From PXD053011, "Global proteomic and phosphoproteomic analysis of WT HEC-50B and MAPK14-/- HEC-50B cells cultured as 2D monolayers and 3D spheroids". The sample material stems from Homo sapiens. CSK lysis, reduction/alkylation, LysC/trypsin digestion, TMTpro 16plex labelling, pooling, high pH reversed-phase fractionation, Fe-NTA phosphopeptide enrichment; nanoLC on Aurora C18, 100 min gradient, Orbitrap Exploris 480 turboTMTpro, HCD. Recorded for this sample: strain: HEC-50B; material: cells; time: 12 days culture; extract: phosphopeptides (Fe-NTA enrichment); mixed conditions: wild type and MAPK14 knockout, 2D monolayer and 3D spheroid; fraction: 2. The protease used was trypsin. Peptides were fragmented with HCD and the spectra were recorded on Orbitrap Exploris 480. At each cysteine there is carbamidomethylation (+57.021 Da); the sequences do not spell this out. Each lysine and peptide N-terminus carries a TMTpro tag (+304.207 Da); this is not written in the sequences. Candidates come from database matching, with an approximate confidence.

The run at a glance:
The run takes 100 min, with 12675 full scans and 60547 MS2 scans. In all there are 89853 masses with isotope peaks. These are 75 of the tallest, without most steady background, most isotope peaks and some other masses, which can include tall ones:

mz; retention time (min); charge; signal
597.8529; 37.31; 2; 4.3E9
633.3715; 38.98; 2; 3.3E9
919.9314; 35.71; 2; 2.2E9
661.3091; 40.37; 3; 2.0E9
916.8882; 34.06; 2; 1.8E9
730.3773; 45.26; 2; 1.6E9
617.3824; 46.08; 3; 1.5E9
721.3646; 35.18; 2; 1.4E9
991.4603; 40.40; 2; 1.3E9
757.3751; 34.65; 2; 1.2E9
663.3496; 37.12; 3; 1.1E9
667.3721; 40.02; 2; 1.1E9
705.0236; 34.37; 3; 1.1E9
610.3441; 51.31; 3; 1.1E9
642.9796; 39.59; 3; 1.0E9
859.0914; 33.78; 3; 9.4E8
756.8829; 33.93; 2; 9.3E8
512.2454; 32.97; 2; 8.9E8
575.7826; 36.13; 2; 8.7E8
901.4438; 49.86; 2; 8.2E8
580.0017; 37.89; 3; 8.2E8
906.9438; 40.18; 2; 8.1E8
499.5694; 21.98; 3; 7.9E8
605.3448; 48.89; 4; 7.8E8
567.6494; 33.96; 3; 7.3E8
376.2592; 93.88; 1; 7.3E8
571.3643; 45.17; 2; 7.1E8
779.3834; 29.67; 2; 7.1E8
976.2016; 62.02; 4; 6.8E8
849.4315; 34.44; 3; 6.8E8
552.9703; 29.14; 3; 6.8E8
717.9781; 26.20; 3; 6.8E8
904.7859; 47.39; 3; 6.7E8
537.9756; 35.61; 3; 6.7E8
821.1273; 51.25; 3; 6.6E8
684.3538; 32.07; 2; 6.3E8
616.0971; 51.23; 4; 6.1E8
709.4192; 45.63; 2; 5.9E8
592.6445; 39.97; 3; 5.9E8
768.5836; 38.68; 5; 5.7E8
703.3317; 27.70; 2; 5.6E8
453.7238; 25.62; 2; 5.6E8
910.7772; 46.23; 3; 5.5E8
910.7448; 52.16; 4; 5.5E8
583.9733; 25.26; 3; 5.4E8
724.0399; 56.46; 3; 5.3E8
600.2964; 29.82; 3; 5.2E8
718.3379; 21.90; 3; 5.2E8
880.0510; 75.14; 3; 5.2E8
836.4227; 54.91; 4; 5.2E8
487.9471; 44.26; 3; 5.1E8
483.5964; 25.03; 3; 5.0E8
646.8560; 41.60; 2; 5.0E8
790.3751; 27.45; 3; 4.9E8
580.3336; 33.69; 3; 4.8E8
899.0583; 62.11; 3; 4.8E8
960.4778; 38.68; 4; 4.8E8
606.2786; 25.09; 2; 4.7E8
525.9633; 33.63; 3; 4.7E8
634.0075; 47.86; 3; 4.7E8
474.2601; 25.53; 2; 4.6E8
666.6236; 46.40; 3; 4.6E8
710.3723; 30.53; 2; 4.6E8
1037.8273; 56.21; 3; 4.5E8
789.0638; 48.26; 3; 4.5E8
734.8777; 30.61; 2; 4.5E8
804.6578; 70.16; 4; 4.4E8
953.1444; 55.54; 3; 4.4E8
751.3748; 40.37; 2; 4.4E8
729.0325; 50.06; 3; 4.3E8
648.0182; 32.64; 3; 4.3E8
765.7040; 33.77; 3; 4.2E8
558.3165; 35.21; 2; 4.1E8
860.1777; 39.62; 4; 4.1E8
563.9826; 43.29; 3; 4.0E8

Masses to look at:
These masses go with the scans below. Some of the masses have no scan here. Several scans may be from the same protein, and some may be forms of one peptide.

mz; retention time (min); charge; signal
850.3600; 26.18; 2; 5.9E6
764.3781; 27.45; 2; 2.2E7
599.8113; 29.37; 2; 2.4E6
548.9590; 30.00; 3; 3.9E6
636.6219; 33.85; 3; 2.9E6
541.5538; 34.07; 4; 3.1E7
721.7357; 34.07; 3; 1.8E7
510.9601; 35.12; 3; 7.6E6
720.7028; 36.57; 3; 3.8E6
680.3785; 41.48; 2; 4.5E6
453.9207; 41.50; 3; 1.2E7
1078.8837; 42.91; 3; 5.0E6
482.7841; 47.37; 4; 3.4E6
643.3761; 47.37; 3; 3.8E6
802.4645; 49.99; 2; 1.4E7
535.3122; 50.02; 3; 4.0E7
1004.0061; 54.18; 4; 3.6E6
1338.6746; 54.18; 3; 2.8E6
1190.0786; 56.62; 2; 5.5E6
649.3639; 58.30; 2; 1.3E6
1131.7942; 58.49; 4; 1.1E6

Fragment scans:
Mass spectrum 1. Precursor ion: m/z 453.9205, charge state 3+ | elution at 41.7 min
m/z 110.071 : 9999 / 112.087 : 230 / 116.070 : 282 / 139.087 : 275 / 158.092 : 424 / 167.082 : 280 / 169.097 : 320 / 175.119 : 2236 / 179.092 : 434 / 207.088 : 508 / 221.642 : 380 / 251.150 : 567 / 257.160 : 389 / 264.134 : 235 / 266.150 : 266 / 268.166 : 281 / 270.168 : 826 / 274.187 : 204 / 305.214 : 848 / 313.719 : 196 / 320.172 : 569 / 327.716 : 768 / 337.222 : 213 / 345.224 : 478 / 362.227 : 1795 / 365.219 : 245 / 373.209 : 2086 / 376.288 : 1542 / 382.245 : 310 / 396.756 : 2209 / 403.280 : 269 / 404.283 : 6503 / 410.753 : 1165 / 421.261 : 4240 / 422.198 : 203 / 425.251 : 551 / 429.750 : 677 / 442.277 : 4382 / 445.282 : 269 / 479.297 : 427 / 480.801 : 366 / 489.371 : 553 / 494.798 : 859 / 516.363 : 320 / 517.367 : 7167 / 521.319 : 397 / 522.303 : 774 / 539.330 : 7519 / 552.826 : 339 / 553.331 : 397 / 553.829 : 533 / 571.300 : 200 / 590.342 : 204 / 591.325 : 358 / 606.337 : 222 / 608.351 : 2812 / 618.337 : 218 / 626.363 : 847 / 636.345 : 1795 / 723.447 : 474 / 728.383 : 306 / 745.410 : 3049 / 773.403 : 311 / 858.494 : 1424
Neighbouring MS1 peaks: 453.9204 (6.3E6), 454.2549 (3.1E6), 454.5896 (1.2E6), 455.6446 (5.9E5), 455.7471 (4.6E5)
Candidate sequences:
1) VLHS(ph)PPAVR 99%
Matched peaks:
110.07,immonium H
112.09,immonium R-NH3
158.09,y_1-NH3
169.10,PA internal
175.12,y_1
221.64,y_4^2+
251.15,LH internal
257.16,y_2-NH3
266.15,PPA internal
268.17,PAV internal
270.17,y_5^2+
274.19,y_2
305.21,cleaved tag
327.72,b_3^2+
345.22,y_3
362.23,b_4-H3PO4^2+
365.22,PPAV internal
373.21,y_7-H3PO4^2+
376.29,a_1
404.28,b_1
410.75,b_5-H3PO4^2+
421.26,precursor-H3PO4^3+
422.20,y_7^2+
425.25,y_4-NH3
429.75,y_8-H3PO4^2+
442.28,y_4
489.37,a_2
494.80,b_7-H3PO4^2+
517.37,b_2
522.30,y_5-NH3
539.33,y_5
608.35,y_6-H3PO4
723.45,b_4-H3PO4
745.41,y_7-H3PO4
858.49,y_8-H3PO4

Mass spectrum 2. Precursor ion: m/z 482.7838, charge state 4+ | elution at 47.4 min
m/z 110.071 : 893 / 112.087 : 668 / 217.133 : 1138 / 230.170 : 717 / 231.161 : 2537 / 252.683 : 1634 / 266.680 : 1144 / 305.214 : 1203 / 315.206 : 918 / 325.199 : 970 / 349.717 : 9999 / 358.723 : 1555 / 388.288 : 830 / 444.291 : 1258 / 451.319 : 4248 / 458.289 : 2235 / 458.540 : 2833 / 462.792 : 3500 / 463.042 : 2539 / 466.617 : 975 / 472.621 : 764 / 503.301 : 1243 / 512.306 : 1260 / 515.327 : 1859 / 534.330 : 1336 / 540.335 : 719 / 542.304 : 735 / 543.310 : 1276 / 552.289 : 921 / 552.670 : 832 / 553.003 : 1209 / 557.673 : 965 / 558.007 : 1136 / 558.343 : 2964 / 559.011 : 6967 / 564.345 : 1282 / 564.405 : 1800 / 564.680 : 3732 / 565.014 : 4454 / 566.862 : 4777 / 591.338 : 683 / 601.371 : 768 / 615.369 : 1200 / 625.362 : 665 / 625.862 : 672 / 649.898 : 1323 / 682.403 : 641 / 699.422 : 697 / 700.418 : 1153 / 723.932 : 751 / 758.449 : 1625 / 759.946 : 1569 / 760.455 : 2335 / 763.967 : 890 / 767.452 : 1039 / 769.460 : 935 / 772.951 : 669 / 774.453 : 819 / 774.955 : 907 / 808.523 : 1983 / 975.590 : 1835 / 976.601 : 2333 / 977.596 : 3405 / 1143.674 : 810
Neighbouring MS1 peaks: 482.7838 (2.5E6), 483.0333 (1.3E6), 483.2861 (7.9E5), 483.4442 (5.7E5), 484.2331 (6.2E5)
Candidate sequences:
1) RAPS(ph)PARPFLK 99%
Matched peaks:
112.09,immonium R-NH3
231.16,b_1^2+
266.68,b_2^2+
305.21,cleaved tag
315.21,b_3^2+
325.20,PAR internal
349.72,b_4-H3PO4^2+
451.32,y_1
458.29,precursor-H3PO4^4+
458.54,precursor-H3PO4^4+ M+1
515.33,b_2-NH3
552.29,b_7-NH3^2+
558.34,y_7-NH3^2+
564.41,y_2
566.86,y_7^2+
601.37,y_8-H3PO4^2+
649.90,y_9-H3PO4^2+
682.40,PARPFL internal
808.52,y_4

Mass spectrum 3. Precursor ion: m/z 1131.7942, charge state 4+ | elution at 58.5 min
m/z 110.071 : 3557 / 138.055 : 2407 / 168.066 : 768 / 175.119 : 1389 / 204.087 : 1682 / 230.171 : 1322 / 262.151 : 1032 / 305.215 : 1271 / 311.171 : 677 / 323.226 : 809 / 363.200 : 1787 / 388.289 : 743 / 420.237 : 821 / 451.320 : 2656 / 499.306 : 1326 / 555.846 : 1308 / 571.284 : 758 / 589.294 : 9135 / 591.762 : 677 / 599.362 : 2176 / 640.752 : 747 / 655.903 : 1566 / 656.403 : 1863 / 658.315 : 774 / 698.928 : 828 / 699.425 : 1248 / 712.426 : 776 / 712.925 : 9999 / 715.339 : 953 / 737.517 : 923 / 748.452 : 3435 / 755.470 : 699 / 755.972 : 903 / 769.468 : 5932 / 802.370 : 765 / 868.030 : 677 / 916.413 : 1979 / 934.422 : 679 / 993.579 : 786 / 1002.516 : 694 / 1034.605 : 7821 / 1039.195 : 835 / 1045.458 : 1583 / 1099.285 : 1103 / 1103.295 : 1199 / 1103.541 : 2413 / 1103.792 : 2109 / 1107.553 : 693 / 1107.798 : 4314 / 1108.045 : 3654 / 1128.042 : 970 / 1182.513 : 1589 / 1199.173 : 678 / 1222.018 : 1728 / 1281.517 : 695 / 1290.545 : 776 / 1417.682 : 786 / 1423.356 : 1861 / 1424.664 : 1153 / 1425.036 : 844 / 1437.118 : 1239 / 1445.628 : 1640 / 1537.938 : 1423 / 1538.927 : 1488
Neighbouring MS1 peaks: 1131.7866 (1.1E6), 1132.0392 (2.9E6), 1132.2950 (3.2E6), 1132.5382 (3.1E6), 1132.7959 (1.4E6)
Candidate sequences:
1) KMELSLNIPVNHGPQEESCGSSQLHENSGS(ph)PETSR 99%
Matched peaks:
110.07,immonium H
175.12,y_1
262.15,y_2
305.22,cleaved tag
311.17,PVN internal
363.20,y_3
499.31,b_3^2+
555.85,b_4^2+
571.28,y_5-H2O
589.29,y_5
591.76,y_11-H3PO4^2+
599.36,b_5^2+
640.75,y_11^2+
655.90,b_6^2+
656.40,b_6^2+ M+1
658.32,y_6-H3PO4
712.93,b_7^2+
715.34,y_7-H3PO4
737.52,b_1
769.47,b_8^2+
802.37,y_8-H3PO4
916.41,y_9-H3PO4
1045.46,y_10-H3PO4
1182.51,y_11-H3PO4
1537.94,b_8

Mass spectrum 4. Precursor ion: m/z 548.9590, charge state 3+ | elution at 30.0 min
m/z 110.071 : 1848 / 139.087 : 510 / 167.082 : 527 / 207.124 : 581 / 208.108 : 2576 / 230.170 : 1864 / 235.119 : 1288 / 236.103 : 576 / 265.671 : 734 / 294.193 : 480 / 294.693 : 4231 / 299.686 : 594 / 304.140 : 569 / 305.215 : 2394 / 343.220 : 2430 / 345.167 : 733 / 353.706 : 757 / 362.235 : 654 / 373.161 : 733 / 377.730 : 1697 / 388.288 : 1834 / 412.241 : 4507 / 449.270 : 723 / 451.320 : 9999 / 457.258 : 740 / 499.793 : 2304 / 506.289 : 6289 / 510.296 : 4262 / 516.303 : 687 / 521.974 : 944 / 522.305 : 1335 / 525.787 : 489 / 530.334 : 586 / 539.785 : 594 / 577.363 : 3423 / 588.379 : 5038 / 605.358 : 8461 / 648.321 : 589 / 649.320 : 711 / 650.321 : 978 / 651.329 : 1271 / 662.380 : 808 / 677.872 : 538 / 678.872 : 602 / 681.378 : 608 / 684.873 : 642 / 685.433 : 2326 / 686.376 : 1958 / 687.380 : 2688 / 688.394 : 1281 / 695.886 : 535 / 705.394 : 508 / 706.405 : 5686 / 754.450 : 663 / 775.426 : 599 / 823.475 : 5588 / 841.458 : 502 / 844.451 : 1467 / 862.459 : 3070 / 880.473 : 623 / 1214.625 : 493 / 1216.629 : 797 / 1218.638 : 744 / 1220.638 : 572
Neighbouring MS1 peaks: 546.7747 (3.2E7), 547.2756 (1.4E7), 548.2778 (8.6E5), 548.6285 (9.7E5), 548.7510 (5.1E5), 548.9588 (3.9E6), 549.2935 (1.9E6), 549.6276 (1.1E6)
Candidate sequences:
1) GSGVTSS(ph)PHK 98%
Matched peaks:
110.07,immonium H
207.12,PH-CO internal
235.12,PH internal
294.69,y_2^2+
305.22,cleaved tag
343.22,y_3^2+
362.24,b_1
377.73,y_4-H3PO4^2+
449.27,b_2
451.32,y_1
506.29,b_3
516.30,precursor-H3PO4^3+
577.36,a_4
588.38,y_2
605.36,b_4
685.43,y_3
688.39,b_5-H2O
706.41,b_5
754.45,y_4-H3PO4
775.43,b_6-H2O
862.46,b_7-H3PO4

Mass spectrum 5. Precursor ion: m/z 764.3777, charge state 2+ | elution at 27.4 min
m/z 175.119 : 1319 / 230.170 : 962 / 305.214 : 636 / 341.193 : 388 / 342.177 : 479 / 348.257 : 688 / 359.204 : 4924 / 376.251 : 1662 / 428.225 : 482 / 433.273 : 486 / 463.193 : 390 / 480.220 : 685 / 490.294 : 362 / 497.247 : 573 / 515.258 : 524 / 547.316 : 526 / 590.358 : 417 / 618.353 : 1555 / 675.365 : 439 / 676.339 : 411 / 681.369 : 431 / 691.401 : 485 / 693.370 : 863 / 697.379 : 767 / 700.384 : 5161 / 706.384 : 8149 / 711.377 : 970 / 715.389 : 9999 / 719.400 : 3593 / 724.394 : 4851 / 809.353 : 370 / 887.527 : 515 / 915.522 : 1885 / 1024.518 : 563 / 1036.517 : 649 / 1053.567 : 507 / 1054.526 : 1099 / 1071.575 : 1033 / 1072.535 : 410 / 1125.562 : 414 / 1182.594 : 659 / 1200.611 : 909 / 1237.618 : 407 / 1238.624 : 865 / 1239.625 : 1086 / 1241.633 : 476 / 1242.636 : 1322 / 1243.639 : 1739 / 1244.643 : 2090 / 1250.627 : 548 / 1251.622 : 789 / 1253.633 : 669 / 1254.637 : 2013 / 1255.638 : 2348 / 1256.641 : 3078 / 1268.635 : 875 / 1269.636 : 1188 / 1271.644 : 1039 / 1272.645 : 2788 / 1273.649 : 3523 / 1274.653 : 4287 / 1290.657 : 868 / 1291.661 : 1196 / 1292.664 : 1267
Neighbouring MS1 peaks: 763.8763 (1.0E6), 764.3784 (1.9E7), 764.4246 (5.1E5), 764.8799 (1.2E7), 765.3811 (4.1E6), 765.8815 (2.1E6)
Candidate sequences:
1) AGGGATPVSS(ph)PSR 98%
Matched peaks:
175.12,y_1
305.21,cleaved tag
341.19,y_3-H2O
342.18,y_3-NH3
348.26,a_1
359.20,y_3
376.25,b_1
428.23,y_4-H3PO4
433.27,b_2
490.29,b_3
515.26,y_5-H3PO4
547.32,b_4
590.36,a_5
618.35,b_5
691.40,a_6
711.38,y_7-H3PO4
715.39,precursor-H3PO4^2+
719.40,b_6
809.35,y_7
887.53,a_8
915.52,b_8
1054.53,y_12-H3PO4
1071.58,b_10-H3PO4

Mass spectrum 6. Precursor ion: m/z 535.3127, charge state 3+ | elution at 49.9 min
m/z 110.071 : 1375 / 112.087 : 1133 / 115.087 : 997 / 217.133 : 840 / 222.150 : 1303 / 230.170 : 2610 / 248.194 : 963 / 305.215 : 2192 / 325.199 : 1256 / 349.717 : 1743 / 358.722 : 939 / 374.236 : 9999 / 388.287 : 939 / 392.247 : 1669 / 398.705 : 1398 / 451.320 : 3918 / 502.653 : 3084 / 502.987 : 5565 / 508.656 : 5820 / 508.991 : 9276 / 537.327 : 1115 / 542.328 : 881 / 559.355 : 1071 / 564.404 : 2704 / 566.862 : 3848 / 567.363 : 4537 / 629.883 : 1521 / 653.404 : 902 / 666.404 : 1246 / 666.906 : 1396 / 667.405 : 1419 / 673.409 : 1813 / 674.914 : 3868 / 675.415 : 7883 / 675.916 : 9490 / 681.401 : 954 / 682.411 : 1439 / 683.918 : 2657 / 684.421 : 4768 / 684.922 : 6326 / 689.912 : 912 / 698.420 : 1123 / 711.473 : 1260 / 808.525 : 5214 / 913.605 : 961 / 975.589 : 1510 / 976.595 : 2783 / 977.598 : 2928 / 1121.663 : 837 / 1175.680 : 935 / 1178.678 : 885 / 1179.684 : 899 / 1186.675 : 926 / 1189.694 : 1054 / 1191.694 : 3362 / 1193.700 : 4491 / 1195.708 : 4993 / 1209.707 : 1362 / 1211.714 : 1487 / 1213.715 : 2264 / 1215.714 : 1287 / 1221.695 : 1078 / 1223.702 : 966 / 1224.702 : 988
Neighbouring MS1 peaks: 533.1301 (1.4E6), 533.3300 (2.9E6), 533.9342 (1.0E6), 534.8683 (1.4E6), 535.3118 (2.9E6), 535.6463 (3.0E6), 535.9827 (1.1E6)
Compared with scan 2, this peptide measures about 324.19 Da lighter. Shared peaks include scan 2's y_1, y_2, y_4 and y_7^2+.
Candidate sequences:
1) S(ph)PARPFLK 99%
Matched peaks:
112.09,immonium R-NH3
305.22,cleaved tag
349.72,b_4-H3PO4^2+
398.71,b_4^2+
451.32,y_1
502.65,precursor-H3PO4^3+
502.99,precursor-H3PO4^3+ M+1
542.33,b_3-H3PO4
564.40,y_2
566.86,y_7^2+
567.36,y_7^2+ M+1
698.42,b_4-H3PO4
711.47,y_3
808.53,y_4

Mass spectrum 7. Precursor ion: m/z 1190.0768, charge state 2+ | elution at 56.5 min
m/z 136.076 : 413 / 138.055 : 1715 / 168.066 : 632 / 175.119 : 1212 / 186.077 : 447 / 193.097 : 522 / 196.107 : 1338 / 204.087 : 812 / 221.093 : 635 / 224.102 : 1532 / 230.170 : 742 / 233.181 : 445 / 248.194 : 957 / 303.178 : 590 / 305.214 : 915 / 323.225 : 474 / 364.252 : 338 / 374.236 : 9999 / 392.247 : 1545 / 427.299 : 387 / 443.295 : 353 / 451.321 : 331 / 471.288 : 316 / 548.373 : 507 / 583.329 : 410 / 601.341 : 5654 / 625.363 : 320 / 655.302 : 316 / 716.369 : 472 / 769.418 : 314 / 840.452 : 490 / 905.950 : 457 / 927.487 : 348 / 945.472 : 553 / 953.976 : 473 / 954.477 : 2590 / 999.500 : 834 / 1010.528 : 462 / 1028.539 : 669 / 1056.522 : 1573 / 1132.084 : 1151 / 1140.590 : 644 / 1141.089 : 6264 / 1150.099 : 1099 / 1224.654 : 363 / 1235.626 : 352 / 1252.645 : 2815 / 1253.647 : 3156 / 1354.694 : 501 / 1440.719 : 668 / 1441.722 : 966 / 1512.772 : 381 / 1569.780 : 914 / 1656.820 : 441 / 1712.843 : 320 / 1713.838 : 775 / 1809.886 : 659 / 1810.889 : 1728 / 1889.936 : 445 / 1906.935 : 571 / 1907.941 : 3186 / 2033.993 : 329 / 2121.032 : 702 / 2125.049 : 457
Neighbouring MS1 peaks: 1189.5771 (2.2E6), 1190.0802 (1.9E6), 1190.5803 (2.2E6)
Candidate sequences:
1) S(ph)PPGSGASTPVGPWDQAVQR isolated at M+1 99%
Matched peaks:
175.12,y_1
303.18,y_2
305.21,cleaved tag
471.29,b_2-H3PO4
601.34,y_5
625.36,b_4-H3PO4
716.37,y_6
769.42,b_6-H3PO4
840.45,b_7-H3PO4
927.49,b_8-H3PO4
953.98,y_19^2+
954.48,y_19^2+ M+1
999.50,y_8
1028.54,b_9-H3PO4
1056.52,y_9
1140.59,precursor-H3PO4^2+
1141.09,precursor-H3PO4^2+ M+1
1224.65,b_11-H3PO4
1235.63,y_11-NH3
1252.65,y_11
1253.65,y_11 M+1
1440.72,y_13
1441.72,y_13 M+1
1712.84,y_17
1713.84,y_17 M+1
1809.89,y_18
1810.89,y_18 M+1
1906.94,y_19
1907.94,y_19 M+1

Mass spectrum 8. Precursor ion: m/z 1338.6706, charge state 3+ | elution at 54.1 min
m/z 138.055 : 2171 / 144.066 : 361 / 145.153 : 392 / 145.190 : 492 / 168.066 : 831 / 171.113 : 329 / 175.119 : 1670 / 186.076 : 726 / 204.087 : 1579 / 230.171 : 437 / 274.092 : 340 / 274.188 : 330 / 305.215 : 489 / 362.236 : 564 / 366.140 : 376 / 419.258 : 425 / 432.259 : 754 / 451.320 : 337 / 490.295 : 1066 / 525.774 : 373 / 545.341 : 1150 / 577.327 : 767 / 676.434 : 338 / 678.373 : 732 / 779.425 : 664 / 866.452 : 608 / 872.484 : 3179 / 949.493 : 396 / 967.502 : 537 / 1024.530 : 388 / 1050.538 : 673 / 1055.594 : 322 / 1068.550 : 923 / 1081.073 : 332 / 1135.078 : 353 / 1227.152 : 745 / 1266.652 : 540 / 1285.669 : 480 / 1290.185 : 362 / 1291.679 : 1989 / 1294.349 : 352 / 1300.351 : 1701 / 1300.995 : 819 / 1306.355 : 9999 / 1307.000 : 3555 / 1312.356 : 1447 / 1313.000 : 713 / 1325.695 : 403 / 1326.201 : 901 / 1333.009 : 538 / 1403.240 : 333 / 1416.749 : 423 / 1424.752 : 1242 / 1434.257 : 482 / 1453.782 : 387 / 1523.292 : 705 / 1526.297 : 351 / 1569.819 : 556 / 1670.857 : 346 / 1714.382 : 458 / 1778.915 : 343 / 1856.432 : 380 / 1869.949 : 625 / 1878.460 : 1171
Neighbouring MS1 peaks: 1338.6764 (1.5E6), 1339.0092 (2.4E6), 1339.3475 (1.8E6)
Candidate sequences:
1) GGASTTSTTPTPTPSSTSTSRPVPTAQLS(ph)PTEISAVR isolated at M+1 65%
2) GGASTTSTTPTPT(ph)PSSTSTSRPVPTAQLSPTEISAVR isolated at M+1 5%
Matched peaks under the best match:
175.12,y_1
274.19,y_2
305.22,cleaved tag
362.24,b_1
419.26,b_2
432.26,y_4
490.30,b_3
545.34,y_5
577.33,b_4
678.37,b_5
779.43,b_6
866.45,b_7
872.48,y_8
949.49,b_8-H2O
967.50,b_8
1050.54,b_9-H2O
1068.55,b_9
1266.65,b_11

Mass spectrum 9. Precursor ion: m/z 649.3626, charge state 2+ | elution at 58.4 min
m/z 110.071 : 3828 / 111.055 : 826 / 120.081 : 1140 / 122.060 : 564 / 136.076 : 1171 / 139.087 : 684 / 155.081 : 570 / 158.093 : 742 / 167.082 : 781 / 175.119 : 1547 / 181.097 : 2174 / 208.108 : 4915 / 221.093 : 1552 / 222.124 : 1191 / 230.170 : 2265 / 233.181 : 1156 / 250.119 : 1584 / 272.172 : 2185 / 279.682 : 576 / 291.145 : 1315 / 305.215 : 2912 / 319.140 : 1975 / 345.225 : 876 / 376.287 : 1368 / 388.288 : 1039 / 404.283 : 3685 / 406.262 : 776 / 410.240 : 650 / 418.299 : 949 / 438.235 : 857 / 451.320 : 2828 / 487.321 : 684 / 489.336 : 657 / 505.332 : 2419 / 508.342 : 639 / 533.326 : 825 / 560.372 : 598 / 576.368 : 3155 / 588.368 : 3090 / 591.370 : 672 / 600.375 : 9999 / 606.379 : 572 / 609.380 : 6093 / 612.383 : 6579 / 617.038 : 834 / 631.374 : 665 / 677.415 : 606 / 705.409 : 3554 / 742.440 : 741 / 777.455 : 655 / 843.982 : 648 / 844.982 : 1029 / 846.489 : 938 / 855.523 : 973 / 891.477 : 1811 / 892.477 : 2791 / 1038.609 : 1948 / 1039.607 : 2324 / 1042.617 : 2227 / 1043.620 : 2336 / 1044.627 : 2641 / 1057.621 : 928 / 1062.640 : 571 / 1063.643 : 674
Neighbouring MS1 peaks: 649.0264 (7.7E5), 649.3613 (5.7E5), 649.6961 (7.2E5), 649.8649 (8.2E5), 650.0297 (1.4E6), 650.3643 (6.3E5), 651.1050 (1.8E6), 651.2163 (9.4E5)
Candidate sequences:
1) TLS(ph)PGILGR 99%
Matched peaks:
158.09,y_1-NH3
175.12,y_1
305.22,cleaved tag
345.23,y_3
406.26,b_1
588.37,b_3-H3PO4
600.38,precursor-H3PO4^2+
612.38,y_6
742.44,b_5-H3PO4
855.52,b_6-H3PO4

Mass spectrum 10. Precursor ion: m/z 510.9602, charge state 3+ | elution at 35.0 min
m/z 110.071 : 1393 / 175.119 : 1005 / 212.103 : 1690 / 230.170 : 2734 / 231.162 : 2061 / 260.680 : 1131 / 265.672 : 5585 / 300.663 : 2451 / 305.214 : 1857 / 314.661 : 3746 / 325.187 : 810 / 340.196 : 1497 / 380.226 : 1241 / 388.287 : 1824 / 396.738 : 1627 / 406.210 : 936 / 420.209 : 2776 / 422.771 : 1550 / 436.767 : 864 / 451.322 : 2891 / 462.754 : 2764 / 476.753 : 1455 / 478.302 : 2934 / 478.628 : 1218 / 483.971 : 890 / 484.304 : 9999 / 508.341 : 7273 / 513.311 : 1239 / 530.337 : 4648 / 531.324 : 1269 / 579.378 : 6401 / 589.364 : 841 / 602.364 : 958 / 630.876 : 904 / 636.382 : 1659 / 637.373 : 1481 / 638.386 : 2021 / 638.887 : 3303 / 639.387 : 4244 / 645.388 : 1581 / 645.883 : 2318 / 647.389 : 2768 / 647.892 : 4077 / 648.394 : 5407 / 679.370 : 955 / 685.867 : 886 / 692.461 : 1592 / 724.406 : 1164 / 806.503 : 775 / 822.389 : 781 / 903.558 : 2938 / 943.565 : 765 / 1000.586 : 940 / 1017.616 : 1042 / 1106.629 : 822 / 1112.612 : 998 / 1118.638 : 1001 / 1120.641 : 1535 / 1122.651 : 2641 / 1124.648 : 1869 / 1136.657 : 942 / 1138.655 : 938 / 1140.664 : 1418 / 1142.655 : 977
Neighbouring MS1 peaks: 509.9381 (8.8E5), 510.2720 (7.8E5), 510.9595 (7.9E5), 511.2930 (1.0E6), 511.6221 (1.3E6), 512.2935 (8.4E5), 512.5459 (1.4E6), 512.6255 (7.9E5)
Candidate sequences:
1) RS(ph)PNLAGK 99%
Matched peaks:
231.16,b_1^2+
265.67,b_2-H3PO4^2+
305.21,cleaved tag
314.66,b_2^2+
325.19,PNL internal
420.21,b_4^2+
451.32,y_1
476.75,b_5^2+
478.30,precursor-H3PO4^3+
508.34,y_2
530.34,b_2-H3PO4
579.38,y_3
692.46,y_4
806.50,y_5
822.39,b_4-NH3
903.56,y_6

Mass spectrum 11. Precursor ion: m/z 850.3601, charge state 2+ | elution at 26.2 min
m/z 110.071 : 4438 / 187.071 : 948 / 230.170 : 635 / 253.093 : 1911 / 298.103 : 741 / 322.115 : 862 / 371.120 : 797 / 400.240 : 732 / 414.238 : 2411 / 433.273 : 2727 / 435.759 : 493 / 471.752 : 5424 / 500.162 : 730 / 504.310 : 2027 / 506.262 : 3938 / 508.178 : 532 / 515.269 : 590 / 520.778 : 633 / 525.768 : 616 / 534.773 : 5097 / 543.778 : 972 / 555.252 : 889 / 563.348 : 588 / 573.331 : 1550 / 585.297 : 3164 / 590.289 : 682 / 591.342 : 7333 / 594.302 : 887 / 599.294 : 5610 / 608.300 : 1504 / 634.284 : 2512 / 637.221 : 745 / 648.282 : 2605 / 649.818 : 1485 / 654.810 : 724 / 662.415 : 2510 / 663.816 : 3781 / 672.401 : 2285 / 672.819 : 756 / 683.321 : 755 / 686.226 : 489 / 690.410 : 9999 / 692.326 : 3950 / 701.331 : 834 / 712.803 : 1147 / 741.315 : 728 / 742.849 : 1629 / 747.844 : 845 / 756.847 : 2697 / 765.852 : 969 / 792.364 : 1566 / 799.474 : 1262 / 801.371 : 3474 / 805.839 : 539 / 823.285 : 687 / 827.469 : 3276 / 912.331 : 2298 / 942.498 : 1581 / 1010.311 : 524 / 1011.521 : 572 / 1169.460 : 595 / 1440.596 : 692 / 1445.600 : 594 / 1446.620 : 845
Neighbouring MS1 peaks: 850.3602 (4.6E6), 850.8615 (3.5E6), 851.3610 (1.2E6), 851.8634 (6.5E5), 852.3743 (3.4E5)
Candidate sequences:
1) QASVHDS(ph)GEEGEA 99%
Matched peaks:
110.07,immonium H
187.07,GE internal
253.09,HD internal
433.27,b_1
471.75,b_6^2+
504.31,b_2
506.26,b_7-H3PO4^2+
534.77,b_8-H3PO4^2+
555.25,b_7^2+
563.35,a_3
573.33,b_3-H2O
591.34,b_3
599.29,b_9-H3PO4^2+
648.28,b_9^2+
662.42,a_4
663.82,b_10-H3PO4^2+
672.40,b_4-H2O
690.41,b_4
692.33,b_11-H3PO4^2+
712.80,b_10^2+
741.32,b_11^2+
756.85,b_12-H3PO4^2+
799.47,a_5
801.37,precursor-H3PO4^2+
805.84,b_12^2+
827.47,b_5
912.33,y_9-H3PO4
942.50,b_6
1010.31,y_9
1011.52,b_7-H3PO4
1169.46,y_12-H3PO4

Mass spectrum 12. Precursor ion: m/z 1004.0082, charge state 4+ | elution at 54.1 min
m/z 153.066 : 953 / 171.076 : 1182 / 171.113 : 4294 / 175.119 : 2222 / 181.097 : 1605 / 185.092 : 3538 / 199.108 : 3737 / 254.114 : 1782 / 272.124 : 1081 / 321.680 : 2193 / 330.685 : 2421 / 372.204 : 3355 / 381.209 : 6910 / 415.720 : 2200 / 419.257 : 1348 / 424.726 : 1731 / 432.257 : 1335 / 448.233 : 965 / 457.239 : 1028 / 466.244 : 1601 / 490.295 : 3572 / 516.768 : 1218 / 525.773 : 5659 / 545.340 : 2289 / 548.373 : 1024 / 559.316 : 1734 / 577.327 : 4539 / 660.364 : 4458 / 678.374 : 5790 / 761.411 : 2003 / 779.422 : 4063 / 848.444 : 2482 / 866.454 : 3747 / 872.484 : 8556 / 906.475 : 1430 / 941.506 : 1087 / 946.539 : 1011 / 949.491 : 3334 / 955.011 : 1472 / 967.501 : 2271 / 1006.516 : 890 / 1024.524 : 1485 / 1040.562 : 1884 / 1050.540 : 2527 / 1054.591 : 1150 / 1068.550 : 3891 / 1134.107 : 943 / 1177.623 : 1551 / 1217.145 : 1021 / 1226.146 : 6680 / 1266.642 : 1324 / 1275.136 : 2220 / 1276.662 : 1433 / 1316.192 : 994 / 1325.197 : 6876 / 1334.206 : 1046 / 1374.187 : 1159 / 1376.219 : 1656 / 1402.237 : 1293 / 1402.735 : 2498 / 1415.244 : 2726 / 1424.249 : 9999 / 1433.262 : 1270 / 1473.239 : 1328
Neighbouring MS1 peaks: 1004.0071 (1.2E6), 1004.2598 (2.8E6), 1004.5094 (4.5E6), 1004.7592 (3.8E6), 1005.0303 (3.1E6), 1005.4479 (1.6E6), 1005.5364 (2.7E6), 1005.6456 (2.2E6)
Candidate sequences:
1) GGASTTSTTPTPTPSSTSTSRPVPTAQLS(ph)PTEISAVR 95%
Matched peaks:
171.11,AV internal
175.12,y_1
181.10,TP-H2O internal
185.09,PS internal
199.11,TP internal
254.11,PSS-H2O internal
272.12,PSS internal
419.26,b_2
432.26,y_4
490.30,b_3
545.34,y_5
559.32,b_4-H2O
577.33,b_4
660.36,b_5-H2O
678.37,b_5
761.41,b_6-H2O
779.42,b_6
848.44,b_7-H2O
866.45,b_7
872.48,y_8
941.51,y_9-H3PO4
949.49,b_8-H2O
967.50,b_8
1040.56,a_9
1050.54,b_9-H2O
1054.59,y_10-H3PO4
1068.55,b_9
1134.11,y_22-H3PO4^2+
1177.62,y_23-H3PO4^2+
1226.15,y_24-H3PO4^2+
1266.64,b_11
1275.14,y_24^2+
1276.66,y_25-H3PO4^2+
1325.20,y_26-H3PO4^2+
1374.19,y_26^2+
1424.25,y_28-H3PO4^2+
1473.24,y_28^2+

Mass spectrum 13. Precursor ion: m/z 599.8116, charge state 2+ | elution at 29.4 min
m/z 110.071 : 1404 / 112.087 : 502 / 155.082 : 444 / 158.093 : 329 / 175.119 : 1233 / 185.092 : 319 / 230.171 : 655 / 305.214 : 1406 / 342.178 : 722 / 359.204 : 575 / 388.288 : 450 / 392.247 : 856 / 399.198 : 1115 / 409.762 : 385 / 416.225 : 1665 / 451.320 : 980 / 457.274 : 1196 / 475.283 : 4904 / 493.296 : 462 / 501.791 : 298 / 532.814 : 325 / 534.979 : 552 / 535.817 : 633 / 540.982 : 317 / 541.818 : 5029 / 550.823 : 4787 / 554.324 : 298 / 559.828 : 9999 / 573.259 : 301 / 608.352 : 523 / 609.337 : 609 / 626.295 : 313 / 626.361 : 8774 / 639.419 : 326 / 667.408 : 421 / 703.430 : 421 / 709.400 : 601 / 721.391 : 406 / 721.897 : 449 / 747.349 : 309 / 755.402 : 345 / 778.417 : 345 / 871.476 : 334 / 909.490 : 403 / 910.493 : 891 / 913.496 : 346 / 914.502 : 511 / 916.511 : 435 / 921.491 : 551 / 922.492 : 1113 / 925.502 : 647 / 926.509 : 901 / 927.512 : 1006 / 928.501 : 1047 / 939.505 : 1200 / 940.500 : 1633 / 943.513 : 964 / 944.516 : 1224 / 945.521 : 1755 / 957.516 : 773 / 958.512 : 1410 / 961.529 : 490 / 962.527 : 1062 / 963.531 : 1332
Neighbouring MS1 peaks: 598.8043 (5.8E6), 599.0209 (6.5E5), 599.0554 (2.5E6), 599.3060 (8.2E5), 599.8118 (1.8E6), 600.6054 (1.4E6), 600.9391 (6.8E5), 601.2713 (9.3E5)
Candidate sequences:
1) ST(ph)PIGPSR 99%
Matched peaks:
112.09,immonium R-NH3
158.09,y_1-NH3
175.12,y_1
305.21,cleaved tag
342.18,y_3-NH3
359.20,y_3
392.25,b_1
399.20,y_4-NH3
416.23,y_4
475.28,b_2-H3PO4
550.82,precursor-H3PO4^2+
573.26,b_2
608.35,y_6-H2O
609.34,y_6-NH3
626.36,y_6
709.40,y_7-H3PO4

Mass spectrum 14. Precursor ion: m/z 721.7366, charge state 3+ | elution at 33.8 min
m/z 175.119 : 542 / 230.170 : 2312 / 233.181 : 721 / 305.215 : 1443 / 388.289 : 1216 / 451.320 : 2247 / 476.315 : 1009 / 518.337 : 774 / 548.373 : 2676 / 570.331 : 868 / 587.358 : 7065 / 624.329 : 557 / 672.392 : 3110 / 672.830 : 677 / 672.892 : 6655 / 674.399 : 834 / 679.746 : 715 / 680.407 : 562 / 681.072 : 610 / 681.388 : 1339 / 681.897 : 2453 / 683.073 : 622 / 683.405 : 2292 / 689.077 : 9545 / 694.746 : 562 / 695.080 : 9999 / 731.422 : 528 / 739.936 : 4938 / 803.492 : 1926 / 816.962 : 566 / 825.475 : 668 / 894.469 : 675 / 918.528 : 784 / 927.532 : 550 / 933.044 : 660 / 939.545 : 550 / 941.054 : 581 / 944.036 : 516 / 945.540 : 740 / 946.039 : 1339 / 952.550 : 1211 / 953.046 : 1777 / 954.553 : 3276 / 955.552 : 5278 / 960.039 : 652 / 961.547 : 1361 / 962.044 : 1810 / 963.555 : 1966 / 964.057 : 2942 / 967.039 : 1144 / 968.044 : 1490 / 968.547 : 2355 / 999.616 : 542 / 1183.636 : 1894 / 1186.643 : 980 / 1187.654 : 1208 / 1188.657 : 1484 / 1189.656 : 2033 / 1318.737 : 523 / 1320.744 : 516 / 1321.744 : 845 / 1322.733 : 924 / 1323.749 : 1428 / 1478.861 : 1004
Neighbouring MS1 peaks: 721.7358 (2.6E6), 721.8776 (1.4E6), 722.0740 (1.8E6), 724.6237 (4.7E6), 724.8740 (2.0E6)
Candidate sequences:
1) GRS(ph)PPERPVPGTPK 99%
Matched peaks:
305.22,cleaved tag
451.32,y_1
518.34,b_2
548.37,y_2
587.36,b_3-H3PO4
689.08,precursor-H3PO4^3+
731.42,y_11-NH3^2+
739.94,y_11^2+
803.49,y_5
999.62,y_7
1478.86,y_11

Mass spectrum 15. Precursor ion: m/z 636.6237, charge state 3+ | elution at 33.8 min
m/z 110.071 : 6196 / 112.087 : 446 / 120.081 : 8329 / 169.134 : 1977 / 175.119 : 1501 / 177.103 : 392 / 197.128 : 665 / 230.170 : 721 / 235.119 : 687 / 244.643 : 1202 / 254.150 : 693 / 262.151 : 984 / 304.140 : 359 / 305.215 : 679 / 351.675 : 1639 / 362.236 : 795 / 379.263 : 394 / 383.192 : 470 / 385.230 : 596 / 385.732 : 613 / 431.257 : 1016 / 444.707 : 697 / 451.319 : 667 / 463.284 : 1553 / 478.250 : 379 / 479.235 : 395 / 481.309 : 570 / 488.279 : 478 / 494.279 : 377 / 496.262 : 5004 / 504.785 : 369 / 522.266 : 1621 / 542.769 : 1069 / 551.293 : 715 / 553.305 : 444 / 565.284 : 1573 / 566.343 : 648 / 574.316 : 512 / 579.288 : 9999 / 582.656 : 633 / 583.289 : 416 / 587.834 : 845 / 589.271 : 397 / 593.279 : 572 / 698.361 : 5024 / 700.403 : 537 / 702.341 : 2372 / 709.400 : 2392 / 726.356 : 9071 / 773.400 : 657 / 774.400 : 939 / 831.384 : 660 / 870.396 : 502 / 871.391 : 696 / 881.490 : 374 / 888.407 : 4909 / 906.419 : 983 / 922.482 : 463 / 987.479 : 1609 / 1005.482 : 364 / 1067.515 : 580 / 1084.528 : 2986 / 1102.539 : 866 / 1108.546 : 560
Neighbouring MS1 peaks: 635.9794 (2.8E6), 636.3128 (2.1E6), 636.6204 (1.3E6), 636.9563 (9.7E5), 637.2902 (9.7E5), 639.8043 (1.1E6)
Candidate sequences:
1) GCGFPVGEHS(ph)PHSR 99%
Matched peaks:
110.07,immonium H
112.09,immonium R-NH3
120.08,immonium F
169.13,PV-CO internal
175.12,y_1
197.13,PV internal
235.12,PH internal
254.15,PVG internal
262.15,y_2
305.22,cleaved tag
351.68,y_6-H3PO4^2+
362.24,b_1
383.19,PVGE internal
444.71,y_8-H3PO4^2+
478.25,y_4-H2O
479.24,y_4-NH3
496.26,y_4
522.27,b_2
542.77,y_10-H3PO4^2+
551.29,a_3
565.28,y_5-H3PO4
579.29,b_3
698.36,a_4
702.34,y_6-H3PO4
726.36,b_4
831.38,y_7-H3PO4
888.41,y_8-H3PO4
922.48,b_6
987.48,y_9-H3PO4
1084.53,y_10-H3PO4
1108.55,b_8

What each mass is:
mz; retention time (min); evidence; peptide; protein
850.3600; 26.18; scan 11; QASVHDS(ph)GEEGEA; SSH3
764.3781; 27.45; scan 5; AGGGATPVSS(ph)PSR; MTCL1
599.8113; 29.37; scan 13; ST(ph)PIGPSR; ZBTB17
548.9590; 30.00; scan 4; GSGVTSS(ph)PHK; MTCL1
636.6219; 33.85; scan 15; GCGFPVGEHS(ph)PHSR; MTCL1
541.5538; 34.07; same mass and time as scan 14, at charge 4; GRS(ph)PPERPVPGTPK; MTCL1
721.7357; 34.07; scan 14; GRS(ph)PPERPVPGTPK; MTCL1
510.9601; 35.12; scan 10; RS(ph)PNLAGK; MTCL1
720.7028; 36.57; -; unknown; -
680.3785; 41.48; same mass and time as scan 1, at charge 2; VLHS(ph)PPAVR; MTCL1
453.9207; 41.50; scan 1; VLHS(ph)PPAVR; MTCL1
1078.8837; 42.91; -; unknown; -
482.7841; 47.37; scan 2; RAPS(ph)PARPFLK; MTCL1
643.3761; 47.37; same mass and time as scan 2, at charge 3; RAPS(ph)PARPFLK; MTCL1
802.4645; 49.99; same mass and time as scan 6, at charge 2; S(ph)PARPFLK; MTCL1
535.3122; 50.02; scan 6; S(ph)PARPFLK; MTCL1
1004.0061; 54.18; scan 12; GGASTTSTTPTPTPSSTSTSRPVPTAQLS(ph)PTEISAVR; NOL4L
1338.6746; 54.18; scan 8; GGASTTSTTPTPTPSSTSTSRPVPTAQLS(ph)PTEISAVR isolated at M+1 (uncertain); NOL4L, if the peptide is right
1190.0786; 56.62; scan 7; S(ph)PPGSGASTPVGPWDQAVQR isolated at M+1; SSH3
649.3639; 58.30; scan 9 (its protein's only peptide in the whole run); TLS(ph)PGILGR; DALRD3 (rests on one peptide)
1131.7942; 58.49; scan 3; KMELSLNIPVNHGPQEESCGSSQLHENSGS(ph)PETSR; RIPK2

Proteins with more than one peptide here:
- Scans 1, 2, 4, 5, 6, 10, 14 and 15: 8 peptides of Microtubule cross-linking factor 1 (MTCL1, Q9Y4B5). These scans cover residues 40-50, 76-83, 304-317, 1097-1110, 1511-1519, 1655-1664 and 1670-1682 of its 1905 residues.
- Scans 7 and 11: 2 peptides of Protein phosphatase Slingshot homolog 3 (SSH3, Q8TE77). These scans cover residues 9-28 and 647-659 of its 659 residues.